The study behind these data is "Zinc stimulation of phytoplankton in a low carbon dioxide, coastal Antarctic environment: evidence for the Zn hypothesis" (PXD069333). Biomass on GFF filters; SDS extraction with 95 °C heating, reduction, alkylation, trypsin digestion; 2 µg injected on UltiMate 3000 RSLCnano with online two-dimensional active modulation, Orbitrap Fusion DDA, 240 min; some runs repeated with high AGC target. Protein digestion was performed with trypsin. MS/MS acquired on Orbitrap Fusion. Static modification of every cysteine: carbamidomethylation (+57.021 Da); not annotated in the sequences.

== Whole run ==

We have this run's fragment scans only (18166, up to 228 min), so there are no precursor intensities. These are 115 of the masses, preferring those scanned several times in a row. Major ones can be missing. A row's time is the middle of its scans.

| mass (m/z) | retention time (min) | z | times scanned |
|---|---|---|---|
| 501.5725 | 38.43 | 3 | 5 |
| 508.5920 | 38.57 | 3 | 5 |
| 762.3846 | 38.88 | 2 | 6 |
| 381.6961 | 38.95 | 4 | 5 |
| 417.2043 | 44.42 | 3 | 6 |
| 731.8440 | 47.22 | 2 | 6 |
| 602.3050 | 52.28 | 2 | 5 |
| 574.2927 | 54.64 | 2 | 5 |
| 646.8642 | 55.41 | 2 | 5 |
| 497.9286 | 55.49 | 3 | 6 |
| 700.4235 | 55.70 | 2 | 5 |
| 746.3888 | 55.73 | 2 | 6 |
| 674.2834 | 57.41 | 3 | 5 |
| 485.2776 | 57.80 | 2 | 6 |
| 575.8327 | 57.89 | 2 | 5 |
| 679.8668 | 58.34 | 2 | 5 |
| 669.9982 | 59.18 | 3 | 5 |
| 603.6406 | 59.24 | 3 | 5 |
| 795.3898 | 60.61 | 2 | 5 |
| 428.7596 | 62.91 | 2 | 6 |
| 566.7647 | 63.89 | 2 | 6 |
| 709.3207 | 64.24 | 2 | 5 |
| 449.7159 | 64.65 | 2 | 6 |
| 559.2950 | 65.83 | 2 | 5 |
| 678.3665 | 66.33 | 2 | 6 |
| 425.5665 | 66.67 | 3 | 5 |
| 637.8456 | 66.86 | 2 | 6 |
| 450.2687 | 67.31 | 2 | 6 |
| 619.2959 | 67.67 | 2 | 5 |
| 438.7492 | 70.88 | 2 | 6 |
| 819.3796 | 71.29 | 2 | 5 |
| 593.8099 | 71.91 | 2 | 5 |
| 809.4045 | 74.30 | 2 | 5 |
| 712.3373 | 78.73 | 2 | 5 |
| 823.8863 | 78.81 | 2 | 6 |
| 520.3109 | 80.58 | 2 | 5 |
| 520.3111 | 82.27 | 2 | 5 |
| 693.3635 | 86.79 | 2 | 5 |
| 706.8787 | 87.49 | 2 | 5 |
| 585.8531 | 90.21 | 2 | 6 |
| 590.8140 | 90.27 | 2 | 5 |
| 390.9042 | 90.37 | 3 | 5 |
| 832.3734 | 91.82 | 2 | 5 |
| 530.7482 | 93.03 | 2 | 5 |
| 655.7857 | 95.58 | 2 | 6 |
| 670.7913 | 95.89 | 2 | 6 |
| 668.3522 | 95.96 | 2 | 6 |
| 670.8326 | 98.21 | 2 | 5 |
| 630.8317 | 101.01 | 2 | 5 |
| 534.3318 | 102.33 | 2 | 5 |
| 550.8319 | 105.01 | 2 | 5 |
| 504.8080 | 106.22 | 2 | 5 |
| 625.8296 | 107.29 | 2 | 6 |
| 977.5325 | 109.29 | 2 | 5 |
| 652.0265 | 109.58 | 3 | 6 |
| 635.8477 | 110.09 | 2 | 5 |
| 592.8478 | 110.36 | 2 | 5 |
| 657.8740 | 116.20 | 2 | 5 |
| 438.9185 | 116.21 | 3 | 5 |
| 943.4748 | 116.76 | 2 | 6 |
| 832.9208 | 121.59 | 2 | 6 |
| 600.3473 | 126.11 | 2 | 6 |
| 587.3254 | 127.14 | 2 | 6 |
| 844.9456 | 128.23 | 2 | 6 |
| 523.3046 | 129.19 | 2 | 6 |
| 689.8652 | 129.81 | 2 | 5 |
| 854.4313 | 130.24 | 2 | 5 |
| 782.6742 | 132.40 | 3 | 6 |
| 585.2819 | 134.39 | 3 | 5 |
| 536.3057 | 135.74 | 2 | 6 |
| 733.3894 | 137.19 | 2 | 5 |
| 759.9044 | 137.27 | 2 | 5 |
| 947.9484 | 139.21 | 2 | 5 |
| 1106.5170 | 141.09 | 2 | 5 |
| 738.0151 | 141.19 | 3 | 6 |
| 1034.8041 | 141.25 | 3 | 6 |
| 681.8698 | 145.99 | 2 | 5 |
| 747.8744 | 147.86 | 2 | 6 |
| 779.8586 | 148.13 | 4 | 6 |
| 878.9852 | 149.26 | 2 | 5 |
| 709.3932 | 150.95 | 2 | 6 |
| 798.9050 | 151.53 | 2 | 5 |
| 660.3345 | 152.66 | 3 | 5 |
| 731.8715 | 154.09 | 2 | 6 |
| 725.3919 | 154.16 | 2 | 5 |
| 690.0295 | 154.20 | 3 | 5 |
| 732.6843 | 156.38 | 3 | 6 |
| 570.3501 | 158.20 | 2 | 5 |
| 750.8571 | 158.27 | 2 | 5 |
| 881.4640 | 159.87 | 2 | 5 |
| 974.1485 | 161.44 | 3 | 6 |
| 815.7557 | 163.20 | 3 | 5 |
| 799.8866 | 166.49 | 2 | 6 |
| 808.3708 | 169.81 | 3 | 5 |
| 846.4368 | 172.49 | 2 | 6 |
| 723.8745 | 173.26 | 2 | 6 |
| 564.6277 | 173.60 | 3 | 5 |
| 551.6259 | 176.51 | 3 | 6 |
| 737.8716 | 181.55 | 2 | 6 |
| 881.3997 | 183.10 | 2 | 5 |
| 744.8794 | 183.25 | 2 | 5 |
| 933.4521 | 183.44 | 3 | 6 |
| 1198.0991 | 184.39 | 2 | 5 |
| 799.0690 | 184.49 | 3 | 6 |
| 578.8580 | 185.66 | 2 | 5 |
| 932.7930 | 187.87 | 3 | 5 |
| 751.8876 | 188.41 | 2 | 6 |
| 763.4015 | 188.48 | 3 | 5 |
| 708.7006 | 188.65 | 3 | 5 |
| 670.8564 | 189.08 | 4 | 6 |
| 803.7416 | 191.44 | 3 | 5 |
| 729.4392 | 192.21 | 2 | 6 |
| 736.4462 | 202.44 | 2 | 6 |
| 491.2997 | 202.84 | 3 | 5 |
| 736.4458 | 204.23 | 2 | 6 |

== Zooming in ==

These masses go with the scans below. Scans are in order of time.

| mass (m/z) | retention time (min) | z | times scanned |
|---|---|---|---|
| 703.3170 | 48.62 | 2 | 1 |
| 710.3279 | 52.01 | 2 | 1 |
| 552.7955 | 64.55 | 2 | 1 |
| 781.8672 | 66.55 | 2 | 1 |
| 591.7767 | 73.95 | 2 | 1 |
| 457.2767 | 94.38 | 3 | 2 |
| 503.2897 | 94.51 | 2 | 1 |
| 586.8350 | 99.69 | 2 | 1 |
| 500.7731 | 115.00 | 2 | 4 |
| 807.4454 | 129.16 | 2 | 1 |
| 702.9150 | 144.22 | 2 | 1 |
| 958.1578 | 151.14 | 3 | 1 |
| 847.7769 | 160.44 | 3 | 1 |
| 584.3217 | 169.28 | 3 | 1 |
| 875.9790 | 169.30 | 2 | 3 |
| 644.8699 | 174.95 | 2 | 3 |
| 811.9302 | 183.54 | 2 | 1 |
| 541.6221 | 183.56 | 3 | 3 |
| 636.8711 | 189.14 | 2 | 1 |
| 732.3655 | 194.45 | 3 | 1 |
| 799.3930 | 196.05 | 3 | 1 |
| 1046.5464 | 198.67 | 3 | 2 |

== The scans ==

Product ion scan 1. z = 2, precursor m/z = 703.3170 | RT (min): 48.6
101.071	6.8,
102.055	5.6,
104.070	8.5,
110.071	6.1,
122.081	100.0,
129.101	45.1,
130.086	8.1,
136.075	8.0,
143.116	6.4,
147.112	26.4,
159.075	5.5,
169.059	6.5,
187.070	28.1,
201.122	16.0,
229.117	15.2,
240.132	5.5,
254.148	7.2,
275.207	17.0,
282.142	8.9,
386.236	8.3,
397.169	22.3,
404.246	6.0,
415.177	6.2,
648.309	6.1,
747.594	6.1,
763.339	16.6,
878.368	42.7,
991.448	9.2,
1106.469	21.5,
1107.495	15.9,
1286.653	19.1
What each peak is:
147.112	y1
275.207	y2
404.246	y3
648.309	y5
763.339	y6
878.368	y7
991.448	y8
1106.469	y9
187.070	b2
415.177	b4
129.101	y1-H2O
130.086	y1-NH3
386.236	y3-H2O
169.059	b2-H2O
282.142	b3-H2O
397.169	b4-H2O
102.055	a1
159.075	a2
201.122	LD-CO internal
229.117	LD internal
Potential peptides: {"EGLDIDDEDEKK": "secure"}

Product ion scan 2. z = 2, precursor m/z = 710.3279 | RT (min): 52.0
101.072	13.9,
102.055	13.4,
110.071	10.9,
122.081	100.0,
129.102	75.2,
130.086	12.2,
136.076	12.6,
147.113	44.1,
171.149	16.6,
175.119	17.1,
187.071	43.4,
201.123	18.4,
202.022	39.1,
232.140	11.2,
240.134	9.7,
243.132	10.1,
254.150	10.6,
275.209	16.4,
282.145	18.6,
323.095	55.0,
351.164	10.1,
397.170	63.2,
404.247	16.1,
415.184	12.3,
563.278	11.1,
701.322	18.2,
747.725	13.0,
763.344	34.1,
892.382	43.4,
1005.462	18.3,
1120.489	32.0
What each peak is: none made
Potential peptides: no reliable match

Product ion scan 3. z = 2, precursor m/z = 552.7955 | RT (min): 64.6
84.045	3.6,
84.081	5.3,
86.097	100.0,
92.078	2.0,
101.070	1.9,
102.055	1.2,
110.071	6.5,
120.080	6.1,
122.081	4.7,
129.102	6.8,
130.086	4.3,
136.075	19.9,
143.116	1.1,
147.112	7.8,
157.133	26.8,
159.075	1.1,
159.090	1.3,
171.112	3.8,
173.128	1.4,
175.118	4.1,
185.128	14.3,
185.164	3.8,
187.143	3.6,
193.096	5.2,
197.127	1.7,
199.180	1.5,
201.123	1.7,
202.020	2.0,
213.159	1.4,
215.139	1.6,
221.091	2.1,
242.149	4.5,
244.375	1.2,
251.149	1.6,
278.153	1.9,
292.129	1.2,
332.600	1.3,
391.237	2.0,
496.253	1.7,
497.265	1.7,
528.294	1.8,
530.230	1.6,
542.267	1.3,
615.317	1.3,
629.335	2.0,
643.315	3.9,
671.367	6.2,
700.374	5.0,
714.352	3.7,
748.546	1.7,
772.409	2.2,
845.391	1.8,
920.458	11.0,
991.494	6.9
What each peak is:
147.112	y1
278.153	y2
391.237	y3
528.294	y4
629.335	y5
920.458	y8
991.494	y9
496.253	y9²⁺
185.128	b2
242.149	b3
714.352	b7
129.102	y1-H2O
130.086	y1-NH3
157.133	a2
251.149	HL internal
292.129	GFS internal
84.081	K-NH3 immonium
86.097	L/I immonium
110.071	H immonium
120.080	F immonium
Potential peptides: {"IAGFSTHLMK": "secure"}

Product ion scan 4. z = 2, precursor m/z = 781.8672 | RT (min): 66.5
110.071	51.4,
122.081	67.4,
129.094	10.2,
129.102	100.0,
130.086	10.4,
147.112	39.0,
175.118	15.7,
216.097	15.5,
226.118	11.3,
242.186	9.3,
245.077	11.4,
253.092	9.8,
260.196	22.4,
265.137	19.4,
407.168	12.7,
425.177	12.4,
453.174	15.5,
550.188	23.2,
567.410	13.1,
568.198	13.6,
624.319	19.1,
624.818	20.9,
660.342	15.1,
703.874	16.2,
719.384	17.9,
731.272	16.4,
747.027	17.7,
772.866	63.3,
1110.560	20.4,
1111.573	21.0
What each peak is:
147.112	y1
260.196	y2
719.384	y6
1110.560	y9
624.319	y10²⁺
245.077	b2
453.174	b4
568.198	b5
731.272	b6
129.102	y1-H2O
130.086	y1-NH3
242.186	y2-H2O
550.188	b5-H2O
425.177	a4
772.866	prec-H2O²⁺
253.092	HD internal
110.071	H immonium
624.818	y10²⁺ 13C
Potential peptides: {"EDAHDYLSEDKLK": "secure"}

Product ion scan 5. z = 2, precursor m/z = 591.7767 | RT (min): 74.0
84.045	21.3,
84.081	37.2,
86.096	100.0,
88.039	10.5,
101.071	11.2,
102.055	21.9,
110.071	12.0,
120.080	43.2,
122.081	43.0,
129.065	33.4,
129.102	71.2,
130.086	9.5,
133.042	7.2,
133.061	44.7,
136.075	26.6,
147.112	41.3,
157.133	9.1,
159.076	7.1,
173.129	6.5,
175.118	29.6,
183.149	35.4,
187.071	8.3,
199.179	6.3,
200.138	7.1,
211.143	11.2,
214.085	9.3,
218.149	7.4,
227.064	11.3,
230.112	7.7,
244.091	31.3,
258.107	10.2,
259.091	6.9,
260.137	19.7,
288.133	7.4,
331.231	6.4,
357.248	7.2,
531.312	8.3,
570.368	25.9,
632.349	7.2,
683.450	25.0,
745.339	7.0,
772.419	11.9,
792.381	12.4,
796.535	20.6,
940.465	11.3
What each peak is:
147.112	y1
218.149	y2
331.231	y3
531.312	y5
632.349	y6
792.381	y7
244.091	b2
129.102	y1-H2O
130.086	y1-NH3
200.138	y2-H2O
227.064	b2-NH3
88.039	a1
84.045	E-H2O immonium
84.081	K-NH3 immonium
86.096	L/I immonium
101.071	Q immonium
102.055	E immonium
120.080	F immonium
133.042	C(cam) immonium
Potential peptides: {"DQFCTAELAK": "secure"}

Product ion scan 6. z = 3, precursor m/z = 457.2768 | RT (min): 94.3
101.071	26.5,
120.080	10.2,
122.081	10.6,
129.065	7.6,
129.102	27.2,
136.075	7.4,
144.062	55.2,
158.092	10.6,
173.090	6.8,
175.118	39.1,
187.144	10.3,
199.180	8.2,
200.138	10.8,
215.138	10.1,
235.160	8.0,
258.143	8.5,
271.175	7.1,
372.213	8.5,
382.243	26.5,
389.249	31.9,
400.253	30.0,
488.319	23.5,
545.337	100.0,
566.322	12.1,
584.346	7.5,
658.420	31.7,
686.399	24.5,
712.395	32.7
What each peak is:
175.118	y1
389.249	y3
488.319	y4
545.337	y5
658.420	y6
400.253	b4
712.395	b7
158.092	y1-NH3
271.175	y2-NH3
382.243	b4-H2O
566.322	b6-H2O
187.144	LT-CO internal
215.138	LT internal
258.143	GVT internal
101.071	Q immonium
Potential peptides: {"KGLTPSQIGVTLR": "secure"}

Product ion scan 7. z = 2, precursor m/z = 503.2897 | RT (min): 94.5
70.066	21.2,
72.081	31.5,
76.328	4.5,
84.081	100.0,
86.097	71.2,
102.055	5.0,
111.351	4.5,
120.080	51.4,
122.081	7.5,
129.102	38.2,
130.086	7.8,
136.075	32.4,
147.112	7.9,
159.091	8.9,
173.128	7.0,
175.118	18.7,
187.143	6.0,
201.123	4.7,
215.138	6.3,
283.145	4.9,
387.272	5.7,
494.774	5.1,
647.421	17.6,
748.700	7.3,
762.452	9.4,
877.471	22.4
What each peak is:
175.118	y1
387.272	y3
647.421	y5
762.452	y6
877.471	y7
494.774	prec-NH3²⁺
72.081	V immonium
84.081	K-NH3 immonium
86.097	L/I immonium
120.080	F immonium
Potential peptides: {"KDDLFLVR": "secure"}

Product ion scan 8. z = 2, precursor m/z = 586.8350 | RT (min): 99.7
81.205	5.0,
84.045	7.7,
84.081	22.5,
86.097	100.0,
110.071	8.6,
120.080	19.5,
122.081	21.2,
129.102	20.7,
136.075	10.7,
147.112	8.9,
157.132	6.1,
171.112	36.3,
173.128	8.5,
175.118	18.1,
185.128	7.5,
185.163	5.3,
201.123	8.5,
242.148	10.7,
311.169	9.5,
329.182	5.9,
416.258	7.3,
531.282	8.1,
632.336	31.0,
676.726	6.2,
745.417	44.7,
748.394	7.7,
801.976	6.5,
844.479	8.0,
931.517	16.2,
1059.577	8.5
What each peak is:
175.118	y1
416.258	y3
531.282	y4
632.336	y5
745.417	y6
844.479	y7
931.517	y8
1059.577	y10
171.112	b2
242.148	b3
329.182	b4
311.169	b4-H2O
84.045	Q-NH3 immonium
86.097	L/I immonium
Potential peptides: {"LGASVITDQIR": "secure"}

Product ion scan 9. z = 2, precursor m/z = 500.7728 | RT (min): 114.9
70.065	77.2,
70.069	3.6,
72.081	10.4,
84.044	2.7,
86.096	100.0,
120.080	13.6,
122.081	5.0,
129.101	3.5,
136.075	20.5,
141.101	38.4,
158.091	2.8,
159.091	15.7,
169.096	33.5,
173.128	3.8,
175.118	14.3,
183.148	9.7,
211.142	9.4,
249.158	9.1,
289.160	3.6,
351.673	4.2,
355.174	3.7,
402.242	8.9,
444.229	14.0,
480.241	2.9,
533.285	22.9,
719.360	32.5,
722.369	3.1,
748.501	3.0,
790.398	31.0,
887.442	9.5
What each peak is:
175.118	y1
289.160	y2
402.242	y3
533.285	y4
719.360	y5
790.398	y6
887.442	y7
444.229	y7²⁺
211.142	b2
158.091	y1-NH3
351.673	y5-NH3²⁺
183.148	a2
141.101	PA-CO internal
169.096	PA internal
355.174	PAW internal
70.065	P immonium
86.096	L/I immonium
159.091	W immonium
Potential peptides: {"IPAWMLNR": "secure"}

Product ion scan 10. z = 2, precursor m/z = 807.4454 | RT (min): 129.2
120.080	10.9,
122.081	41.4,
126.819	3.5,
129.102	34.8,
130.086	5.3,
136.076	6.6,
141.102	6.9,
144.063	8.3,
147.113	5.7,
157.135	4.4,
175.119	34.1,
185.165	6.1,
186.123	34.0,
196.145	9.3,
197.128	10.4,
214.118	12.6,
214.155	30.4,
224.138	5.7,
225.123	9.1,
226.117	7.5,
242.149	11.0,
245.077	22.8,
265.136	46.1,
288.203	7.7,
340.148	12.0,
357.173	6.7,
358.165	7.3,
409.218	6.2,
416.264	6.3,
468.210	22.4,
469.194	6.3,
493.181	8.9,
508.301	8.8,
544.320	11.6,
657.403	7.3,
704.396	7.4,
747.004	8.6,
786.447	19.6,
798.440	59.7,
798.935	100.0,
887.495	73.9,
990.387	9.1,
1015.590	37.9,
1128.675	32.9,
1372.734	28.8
What each peak is:
175.119	y1
288.203	y2
416.264	y3
544.320	y4
657.403	y5
786.447	y6
887.495	y7
1015.590	y8
508.301	y8²⁺
1128.675	y9
1372.734	y11
242.149	b2
357.173	b3
224.138	b2-H2O
225.123	b2-NH3
340.148	b3-NH3
468.210	b4-H2O
469.194	b4-NH3
214.155	a2
798.440	prec-H2O²⁺
798.935	prec-NH3²⁺
245.077	DE internal
Potential peptides: {"QLDELKTELQQLR": "secure"}

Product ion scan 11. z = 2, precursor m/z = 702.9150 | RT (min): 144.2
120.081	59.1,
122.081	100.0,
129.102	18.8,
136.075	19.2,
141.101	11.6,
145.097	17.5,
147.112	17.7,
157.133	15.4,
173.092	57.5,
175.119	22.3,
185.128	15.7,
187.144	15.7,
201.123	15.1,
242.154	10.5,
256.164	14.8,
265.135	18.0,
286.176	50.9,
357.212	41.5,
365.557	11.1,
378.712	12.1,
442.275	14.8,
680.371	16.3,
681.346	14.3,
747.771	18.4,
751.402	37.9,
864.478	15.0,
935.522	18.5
What each peak is:
147.112	y1
680.371	y6
751.402	y7
935.522	y9
173.092	b2
286.176	b3
357.212	b4
129.102	y1-H2O
145.097	a2
157.133	AL-CO internal
185.128	AL internal
256.164	ALA internal
Potential peptides: {"TALALALAHELGPK": "secure"}

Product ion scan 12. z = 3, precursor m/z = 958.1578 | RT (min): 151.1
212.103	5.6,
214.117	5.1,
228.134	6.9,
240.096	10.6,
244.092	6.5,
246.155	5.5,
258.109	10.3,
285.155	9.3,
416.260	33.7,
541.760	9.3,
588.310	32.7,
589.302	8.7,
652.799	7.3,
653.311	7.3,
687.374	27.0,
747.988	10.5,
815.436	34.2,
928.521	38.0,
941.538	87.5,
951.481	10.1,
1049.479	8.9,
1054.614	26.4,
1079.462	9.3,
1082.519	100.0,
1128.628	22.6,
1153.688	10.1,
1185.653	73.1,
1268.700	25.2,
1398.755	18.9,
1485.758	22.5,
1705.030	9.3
What each peak is:
246.155	y2
416.260	y4
588.310	y6
687.374	y7
815.436	y8
928.521	y9
1128.628	y11
1185.653	y12
1398.755	y14
258.109	b2
652.799	b11²⁺
240.096	b2-H2O
214.117	NV internal
228.134	VQ internal
244.092	DQ internal
285.155	QGV internal
Potential peptides: {"EQIDKYDQGVQVANVGTVLQVGDGIAR": "probable"}

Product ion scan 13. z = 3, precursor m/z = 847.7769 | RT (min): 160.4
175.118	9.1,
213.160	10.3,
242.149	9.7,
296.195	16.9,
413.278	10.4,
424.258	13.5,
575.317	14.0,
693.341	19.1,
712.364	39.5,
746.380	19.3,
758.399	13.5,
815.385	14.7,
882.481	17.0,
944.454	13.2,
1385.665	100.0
What each peak is:
175.118	y1
575.317	y5
712.364	y6
882.481	y8
1385.665	y12
693.341	y12²⁺
944.454	y17²⁺
413.278	b4
296.195	b3-H2O
213.160	LV internal
242.149	VAA internal
Potential peptides: {"LSLVAAVATGCLPNYEAVHTEGIR": "probable"}

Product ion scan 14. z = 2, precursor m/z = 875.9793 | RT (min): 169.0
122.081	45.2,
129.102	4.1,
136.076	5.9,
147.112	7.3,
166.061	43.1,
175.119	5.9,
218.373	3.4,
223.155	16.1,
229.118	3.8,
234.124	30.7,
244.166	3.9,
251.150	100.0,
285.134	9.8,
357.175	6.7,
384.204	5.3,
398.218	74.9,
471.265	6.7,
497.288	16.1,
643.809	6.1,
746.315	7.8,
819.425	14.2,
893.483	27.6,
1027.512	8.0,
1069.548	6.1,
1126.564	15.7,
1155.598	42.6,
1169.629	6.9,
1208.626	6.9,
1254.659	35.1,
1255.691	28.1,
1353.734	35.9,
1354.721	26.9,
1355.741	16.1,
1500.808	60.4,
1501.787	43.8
What each peak is:
147.112	y1
1155.598	y11
1254.659	y12
1353.734	y13
1500.808	y14
819.425	y15²⁺
251.150	b2
398.218	b3
497.288	b4
129.102	y1-H2O
223.155	a2
285.134	HF internal
384.204	HFV internal
Potential peptides: {"IHFVVSAFAPIISAEK plus a sodium ion in place of a proton (+21.982 Da), site not determined": "uncertain"}

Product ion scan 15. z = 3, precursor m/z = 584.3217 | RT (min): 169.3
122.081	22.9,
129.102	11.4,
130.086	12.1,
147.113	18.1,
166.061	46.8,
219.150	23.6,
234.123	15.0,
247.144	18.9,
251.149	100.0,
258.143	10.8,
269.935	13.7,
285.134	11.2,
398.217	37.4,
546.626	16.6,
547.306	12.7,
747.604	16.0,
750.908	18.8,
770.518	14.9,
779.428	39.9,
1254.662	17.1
What each peak is:
147.113	y1
779.428	y7
1254.662	y12
750.908	y14²⁺
546.626	y15³⁺
251.149	b2
398.217	b3
129.102	y1-H2O
130.086	y1-NH3
219.150	FV-CO internal
247.144	FV internal
258.143	VSA internal
285.134	HF internal
Potential peptides: {"IHFVVSAFAPIISAEK with a sodium ion in place of a proton (+21.982 Da) (unlocalised)": "uncertain"}

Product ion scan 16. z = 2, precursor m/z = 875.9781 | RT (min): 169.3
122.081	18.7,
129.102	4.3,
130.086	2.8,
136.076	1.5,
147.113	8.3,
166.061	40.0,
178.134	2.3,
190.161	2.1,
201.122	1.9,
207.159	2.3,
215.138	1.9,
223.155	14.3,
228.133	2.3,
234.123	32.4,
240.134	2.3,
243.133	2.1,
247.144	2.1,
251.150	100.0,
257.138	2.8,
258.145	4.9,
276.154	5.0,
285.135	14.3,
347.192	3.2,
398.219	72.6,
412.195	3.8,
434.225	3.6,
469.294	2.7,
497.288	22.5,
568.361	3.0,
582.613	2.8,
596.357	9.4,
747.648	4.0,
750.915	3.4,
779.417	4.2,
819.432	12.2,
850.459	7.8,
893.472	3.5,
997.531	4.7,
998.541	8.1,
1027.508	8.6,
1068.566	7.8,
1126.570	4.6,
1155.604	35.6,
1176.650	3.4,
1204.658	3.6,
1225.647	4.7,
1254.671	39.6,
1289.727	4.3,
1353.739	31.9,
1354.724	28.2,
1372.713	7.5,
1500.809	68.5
What each peak is: none made
Potential peptides: none found

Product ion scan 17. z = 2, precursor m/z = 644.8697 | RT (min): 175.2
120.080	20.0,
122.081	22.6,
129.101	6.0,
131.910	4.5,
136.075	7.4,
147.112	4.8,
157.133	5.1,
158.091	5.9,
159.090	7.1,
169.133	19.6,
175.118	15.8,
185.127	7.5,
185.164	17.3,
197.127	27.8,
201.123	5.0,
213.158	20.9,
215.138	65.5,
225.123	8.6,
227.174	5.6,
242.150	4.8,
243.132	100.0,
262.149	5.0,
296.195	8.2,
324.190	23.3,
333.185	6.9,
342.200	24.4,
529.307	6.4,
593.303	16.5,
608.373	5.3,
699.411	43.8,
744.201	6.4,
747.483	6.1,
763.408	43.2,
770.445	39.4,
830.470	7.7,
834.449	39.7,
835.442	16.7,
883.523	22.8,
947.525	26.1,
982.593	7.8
What each peak is:
175.118	y1
262.149	y2
333.185	y3
593.303	y5
763.408	y7
834.449	y8
947.525	y9
243.132	b2
342.200	b3
158.091	y1-NH3
529.307	y5-CH4SO
699.411	y7-CH4SO
770.445	y8-CH4SO
883.523	y9-CH4SO
982.593	y10-CH4SO
225.123	b2-H2O
324.190	b3-H2O
215.138	a2
157.133	LA-CO internal
185.127	LA internal
185.164	LV-CO internal
213.158	LV internal
227.174	LL internal
242.150	LAG internal
Potential peptides: {"ELVLAGLLM(+15.99)ASR": "secure"}

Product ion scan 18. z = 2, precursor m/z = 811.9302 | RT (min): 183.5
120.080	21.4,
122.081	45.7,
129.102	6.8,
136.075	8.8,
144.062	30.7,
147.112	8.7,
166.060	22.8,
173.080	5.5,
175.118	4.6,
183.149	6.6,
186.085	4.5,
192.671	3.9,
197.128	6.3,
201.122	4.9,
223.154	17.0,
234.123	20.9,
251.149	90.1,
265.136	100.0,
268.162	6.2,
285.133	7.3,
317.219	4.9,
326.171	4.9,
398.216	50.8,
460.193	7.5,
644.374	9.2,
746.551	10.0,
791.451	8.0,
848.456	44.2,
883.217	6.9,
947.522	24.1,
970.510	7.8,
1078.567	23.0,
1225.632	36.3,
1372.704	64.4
What each peak is:
175.118	y1
644.374	y6
848.456	y8
947.522	y9
1078.567	y10
1225.632	y11
1372.704	y12
251.149	b2
398.216	b3
223.154	a2
285.133	HF internal
120.080	F immonium
Potential peptides: {"LHFFMVGFAPLTSR": "secure"}

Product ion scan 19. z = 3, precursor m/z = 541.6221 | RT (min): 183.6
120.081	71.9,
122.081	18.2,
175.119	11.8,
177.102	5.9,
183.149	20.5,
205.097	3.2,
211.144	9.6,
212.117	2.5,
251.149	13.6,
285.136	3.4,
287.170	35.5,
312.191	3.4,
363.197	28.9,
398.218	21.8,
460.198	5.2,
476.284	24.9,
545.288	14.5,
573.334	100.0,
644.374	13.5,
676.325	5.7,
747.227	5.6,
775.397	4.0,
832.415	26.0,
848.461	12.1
The same neutral mass as scan 18, in a different charge state and at about the same time. Shared peaks include that scan's b2, b3, y1, y6 and y8.
What each peak is:
175.119	y1
363.197	y3
476.284	y4
573.334	y5
287.170	y5²⁺
644.374	y6
848.461	y8
251.149	b2
398.218	b3
545.288	b4
676.325	b5
775.397	b6
832.415	b7
177.102	GF-CO internal
183.149	PL-CO internal
205.097	GF internal
211.144	PL internal
285.136	HF internal
312.191	PLT internal
120.081	F immonium
Potential peptides: {"LHFFMVGFAPLTSR": "secure"}

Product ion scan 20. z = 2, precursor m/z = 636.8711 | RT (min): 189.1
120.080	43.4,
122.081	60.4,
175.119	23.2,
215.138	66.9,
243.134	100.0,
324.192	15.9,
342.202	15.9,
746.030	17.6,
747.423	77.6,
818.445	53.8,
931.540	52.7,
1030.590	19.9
Against scan 17, the neutral mass is about 16.00 Da lighter. The peaks in common include scan 17's b2, b3 and y1. Moved by the same mass: scan 17's y7 to 747.423, y8 to 818.445, y9 to 931.540.
What each peak is:
175.119	y1
747.423	y7
818.445	y8
931.540	y9
243.134	b2
342.202	b3
324.192	b3-H2O
215.138	a2
Potential peptides: {"ELVLAGLLMASR": "probable"}

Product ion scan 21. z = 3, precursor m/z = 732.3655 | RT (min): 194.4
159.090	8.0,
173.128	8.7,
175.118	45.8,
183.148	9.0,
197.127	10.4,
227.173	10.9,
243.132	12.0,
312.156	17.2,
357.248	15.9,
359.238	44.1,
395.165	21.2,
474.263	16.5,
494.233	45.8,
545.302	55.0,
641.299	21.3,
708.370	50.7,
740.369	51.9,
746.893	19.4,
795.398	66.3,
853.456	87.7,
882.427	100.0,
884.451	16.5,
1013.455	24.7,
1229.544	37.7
What each peak is:
175.118	y1
359.238	y3
474.263	y4
545.302	y5
708.370	y6
795.398	y7
882.427	y8
1013.455	y9
1229.544	y11
395.165	b3
494.233	b4
641.299	b5
740.369	b6
853.456	b7
227.173	IL internal
Potential peptides: {"EQHVFVILTDMSSYADALR": "secure"}

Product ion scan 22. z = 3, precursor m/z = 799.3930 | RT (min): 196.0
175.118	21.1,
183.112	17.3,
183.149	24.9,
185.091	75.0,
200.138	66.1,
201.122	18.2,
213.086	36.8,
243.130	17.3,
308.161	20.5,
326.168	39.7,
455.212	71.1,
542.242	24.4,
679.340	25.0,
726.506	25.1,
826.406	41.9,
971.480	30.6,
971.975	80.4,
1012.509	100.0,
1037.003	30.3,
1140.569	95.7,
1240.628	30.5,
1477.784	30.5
What each peak is:
175.118	y1
679.340	y5
826.406	y6
1012.509	y8
1140.569	y9
971.480	y17²⁺
213.086	b2
326.168	b3
455.212	b4
542.242	b5
308.161	b3-H2O
185.091	a2
183.112	SI-H2O internal
201.122	SI internal
Potential peptides: {"DPLESIDSGDKVQSVFEEVFR": "probable"}

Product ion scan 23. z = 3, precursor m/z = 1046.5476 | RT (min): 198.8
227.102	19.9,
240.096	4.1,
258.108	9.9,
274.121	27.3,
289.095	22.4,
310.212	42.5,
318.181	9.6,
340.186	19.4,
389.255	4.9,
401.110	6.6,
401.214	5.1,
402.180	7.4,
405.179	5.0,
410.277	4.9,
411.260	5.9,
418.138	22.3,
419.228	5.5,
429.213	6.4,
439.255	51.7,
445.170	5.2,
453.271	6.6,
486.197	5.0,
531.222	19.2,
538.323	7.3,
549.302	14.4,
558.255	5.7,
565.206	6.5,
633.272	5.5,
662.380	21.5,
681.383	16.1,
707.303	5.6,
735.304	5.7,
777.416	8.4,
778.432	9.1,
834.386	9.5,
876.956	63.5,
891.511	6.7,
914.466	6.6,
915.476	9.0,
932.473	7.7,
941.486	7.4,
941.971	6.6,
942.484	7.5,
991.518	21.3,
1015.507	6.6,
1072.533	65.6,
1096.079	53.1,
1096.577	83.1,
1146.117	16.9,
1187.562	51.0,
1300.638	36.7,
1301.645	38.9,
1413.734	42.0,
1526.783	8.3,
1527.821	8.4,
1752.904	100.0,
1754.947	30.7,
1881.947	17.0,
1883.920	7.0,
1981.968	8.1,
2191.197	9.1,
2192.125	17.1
What each peak is:
549.302	y5
662.380	y6
777.416	y7
914.466	y8
1015.507	y9
1072.533	y10
1187.562	y11
1300.638	y12
1413.734	y13
1752.904	y16
876.956	y16²⁺
1881.947	y17
941.486	y17²⁺
1096.079	y20²⁺
274.121	b2
402.180	b3
531.222	b4
735.304	b6
932.473	y17-H2O²⁺
227.102	EP internal
240.096	QE-H2O internal
258.108	QE internal
289.095	CQ internal
310.212	LVP internal
318.181	FGL internal
340.186	PEI internal
418.138	CQE internal
439.255	PIVE internal
453.271	PEIL internal
565.206	CQEF internal
681.383	PEILID internal
1096.577	y20²⁺ 13C
1301.645	y12 13C
Potential peptides: {"ICQEFGLVPIVEPEILIDGTHDITTTAR": "favoured"}

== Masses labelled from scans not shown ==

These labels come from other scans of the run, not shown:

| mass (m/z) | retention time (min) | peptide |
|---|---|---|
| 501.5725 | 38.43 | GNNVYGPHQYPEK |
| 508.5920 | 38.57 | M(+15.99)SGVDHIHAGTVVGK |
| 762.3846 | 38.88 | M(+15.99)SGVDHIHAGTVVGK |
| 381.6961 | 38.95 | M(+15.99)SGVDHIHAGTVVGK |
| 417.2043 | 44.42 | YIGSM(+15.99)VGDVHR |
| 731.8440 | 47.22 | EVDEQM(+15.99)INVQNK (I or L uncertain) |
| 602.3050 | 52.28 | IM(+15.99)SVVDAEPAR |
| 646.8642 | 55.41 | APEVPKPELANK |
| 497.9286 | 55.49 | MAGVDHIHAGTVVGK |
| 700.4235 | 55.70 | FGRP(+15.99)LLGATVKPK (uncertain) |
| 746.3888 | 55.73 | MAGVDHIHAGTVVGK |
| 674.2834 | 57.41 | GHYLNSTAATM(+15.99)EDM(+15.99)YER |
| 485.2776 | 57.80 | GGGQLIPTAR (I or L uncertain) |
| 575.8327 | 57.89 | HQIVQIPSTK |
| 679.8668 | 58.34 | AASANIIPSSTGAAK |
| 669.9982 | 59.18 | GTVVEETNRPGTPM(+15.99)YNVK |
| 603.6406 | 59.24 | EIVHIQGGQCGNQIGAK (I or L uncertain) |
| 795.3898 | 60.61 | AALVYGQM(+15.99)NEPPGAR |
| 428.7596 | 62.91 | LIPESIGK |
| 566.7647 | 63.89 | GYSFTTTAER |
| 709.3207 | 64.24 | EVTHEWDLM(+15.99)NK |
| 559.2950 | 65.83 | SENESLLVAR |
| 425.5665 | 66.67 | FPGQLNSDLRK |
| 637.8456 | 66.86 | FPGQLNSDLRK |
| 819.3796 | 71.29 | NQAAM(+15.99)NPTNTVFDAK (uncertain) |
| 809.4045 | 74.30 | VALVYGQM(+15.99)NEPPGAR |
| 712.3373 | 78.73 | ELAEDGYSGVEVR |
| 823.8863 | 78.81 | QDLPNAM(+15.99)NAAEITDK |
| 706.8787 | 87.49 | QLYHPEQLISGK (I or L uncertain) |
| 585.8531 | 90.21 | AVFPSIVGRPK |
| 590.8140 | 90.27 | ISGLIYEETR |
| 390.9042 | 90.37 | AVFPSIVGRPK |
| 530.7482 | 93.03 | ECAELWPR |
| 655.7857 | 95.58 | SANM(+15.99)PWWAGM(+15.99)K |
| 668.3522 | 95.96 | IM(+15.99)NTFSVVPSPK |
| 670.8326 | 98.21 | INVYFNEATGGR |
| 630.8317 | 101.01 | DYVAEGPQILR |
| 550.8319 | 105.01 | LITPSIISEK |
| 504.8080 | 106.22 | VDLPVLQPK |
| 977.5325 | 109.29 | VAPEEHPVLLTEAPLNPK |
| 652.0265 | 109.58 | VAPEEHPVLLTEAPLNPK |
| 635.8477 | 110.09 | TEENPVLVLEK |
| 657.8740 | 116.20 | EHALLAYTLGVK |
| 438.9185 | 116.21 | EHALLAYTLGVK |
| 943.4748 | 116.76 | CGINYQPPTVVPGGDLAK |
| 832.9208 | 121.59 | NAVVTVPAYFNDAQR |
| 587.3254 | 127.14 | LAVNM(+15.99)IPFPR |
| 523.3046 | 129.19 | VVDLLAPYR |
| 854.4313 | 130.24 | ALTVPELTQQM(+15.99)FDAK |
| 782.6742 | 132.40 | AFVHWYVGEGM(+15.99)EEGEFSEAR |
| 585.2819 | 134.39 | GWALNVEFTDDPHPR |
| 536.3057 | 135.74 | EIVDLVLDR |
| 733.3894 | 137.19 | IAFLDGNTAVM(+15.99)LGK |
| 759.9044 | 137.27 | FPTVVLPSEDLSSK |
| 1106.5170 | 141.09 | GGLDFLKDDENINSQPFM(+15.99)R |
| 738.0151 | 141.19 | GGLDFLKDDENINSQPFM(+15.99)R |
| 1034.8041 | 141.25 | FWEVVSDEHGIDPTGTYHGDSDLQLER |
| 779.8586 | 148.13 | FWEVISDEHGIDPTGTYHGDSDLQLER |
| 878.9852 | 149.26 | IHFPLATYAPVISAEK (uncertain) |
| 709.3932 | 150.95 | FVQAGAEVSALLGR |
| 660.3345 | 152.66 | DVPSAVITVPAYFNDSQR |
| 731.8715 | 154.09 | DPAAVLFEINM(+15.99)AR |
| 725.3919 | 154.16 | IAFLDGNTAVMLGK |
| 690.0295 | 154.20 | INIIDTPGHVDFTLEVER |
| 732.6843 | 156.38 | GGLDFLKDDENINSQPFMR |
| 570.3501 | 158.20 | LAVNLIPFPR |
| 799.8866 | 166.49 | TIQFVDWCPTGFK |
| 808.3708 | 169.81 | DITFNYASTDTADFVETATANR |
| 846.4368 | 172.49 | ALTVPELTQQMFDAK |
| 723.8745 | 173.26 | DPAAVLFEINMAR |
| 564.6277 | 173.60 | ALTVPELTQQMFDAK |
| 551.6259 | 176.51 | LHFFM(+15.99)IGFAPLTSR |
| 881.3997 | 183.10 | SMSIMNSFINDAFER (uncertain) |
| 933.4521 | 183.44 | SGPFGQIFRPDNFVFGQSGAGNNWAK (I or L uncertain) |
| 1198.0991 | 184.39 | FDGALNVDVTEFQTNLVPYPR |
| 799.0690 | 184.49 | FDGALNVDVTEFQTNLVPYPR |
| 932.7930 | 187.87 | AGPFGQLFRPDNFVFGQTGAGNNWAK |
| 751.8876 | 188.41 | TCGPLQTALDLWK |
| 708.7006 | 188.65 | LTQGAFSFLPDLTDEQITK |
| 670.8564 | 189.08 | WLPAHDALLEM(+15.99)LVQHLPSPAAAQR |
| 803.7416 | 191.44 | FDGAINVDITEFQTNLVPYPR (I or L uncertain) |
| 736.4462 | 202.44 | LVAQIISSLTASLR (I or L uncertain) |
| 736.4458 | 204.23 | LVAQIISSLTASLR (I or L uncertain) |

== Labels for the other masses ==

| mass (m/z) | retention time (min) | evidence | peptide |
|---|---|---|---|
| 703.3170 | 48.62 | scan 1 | EGLDIDDEDEKK |
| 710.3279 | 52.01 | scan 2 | unlabelled |
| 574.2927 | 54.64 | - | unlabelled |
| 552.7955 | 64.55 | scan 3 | IAGFSTHLMK |
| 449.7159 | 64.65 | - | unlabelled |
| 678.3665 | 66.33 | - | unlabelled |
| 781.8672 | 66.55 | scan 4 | EDAHDYLSEDKLK |
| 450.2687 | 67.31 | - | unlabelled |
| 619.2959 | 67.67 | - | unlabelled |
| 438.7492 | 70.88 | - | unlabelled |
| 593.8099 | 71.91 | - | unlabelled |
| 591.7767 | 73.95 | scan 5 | DQFCTAELAK |
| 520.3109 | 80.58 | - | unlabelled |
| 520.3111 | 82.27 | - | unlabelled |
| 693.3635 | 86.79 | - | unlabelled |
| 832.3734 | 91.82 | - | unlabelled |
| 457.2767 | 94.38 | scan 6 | KGLTPSQIGVTLR |
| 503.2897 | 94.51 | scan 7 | KDDLFLVR |
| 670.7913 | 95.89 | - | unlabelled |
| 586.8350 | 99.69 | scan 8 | LGASVITDQIR |
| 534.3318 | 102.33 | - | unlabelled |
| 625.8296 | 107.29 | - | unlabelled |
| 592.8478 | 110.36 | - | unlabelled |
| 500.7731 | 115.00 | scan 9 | IPAWMLNR |
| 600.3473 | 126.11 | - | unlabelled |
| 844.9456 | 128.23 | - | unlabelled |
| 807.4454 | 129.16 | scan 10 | QLDELKTELQQLR |
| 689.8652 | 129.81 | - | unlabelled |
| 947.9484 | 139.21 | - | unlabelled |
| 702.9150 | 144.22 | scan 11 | TALALALAHELGPK |
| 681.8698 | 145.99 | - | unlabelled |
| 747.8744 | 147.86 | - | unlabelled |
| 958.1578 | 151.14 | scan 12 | EQIDKYDQGVQVANVGTVLQVGDGIAR |
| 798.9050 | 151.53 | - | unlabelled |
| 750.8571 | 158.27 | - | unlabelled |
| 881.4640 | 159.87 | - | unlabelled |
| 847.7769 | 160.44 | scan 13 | LSLVAAVATGCLPNYEAVHTEGIR |
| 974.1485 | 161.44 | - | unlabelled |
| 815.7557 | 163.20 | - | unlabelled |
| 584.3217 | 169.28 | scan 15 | IHFVVSAFAPIISAEK + a sodium ion in place of a proton (+21.982 Da) (site open) (only a guess) |
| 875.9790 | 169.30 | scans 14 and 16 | IHFVVSAFAPIISAEK and a sodium ion in place of a proton (+21.982 Da), position not fixed by the fragments (only a guess) |
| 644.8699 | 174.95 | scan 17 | ELVLAGLLM(+15.99)ASR |
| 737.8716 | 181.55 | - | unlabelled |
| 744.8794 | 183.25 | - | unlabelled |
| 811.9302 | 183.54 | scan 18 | LHFFMVGFAPLTSR |
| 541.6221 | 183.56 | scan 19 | LHFFMVGFAPLTSR |
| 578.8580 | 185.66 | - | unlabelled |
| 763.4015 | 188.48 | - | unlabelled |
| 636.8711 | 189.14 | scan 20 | ELVLAGLLMASR |
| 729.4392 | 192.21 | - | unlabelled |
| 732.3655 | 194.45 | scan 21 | EQHVFVILTDMSSYADALR |
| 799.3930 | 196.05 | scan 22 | DPLESIDSGDKVQSVFEEVFR |
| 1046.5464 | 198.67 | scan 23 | ICQEFGLVPIVEPEILIDGTHDITTTAR (uncertain) |
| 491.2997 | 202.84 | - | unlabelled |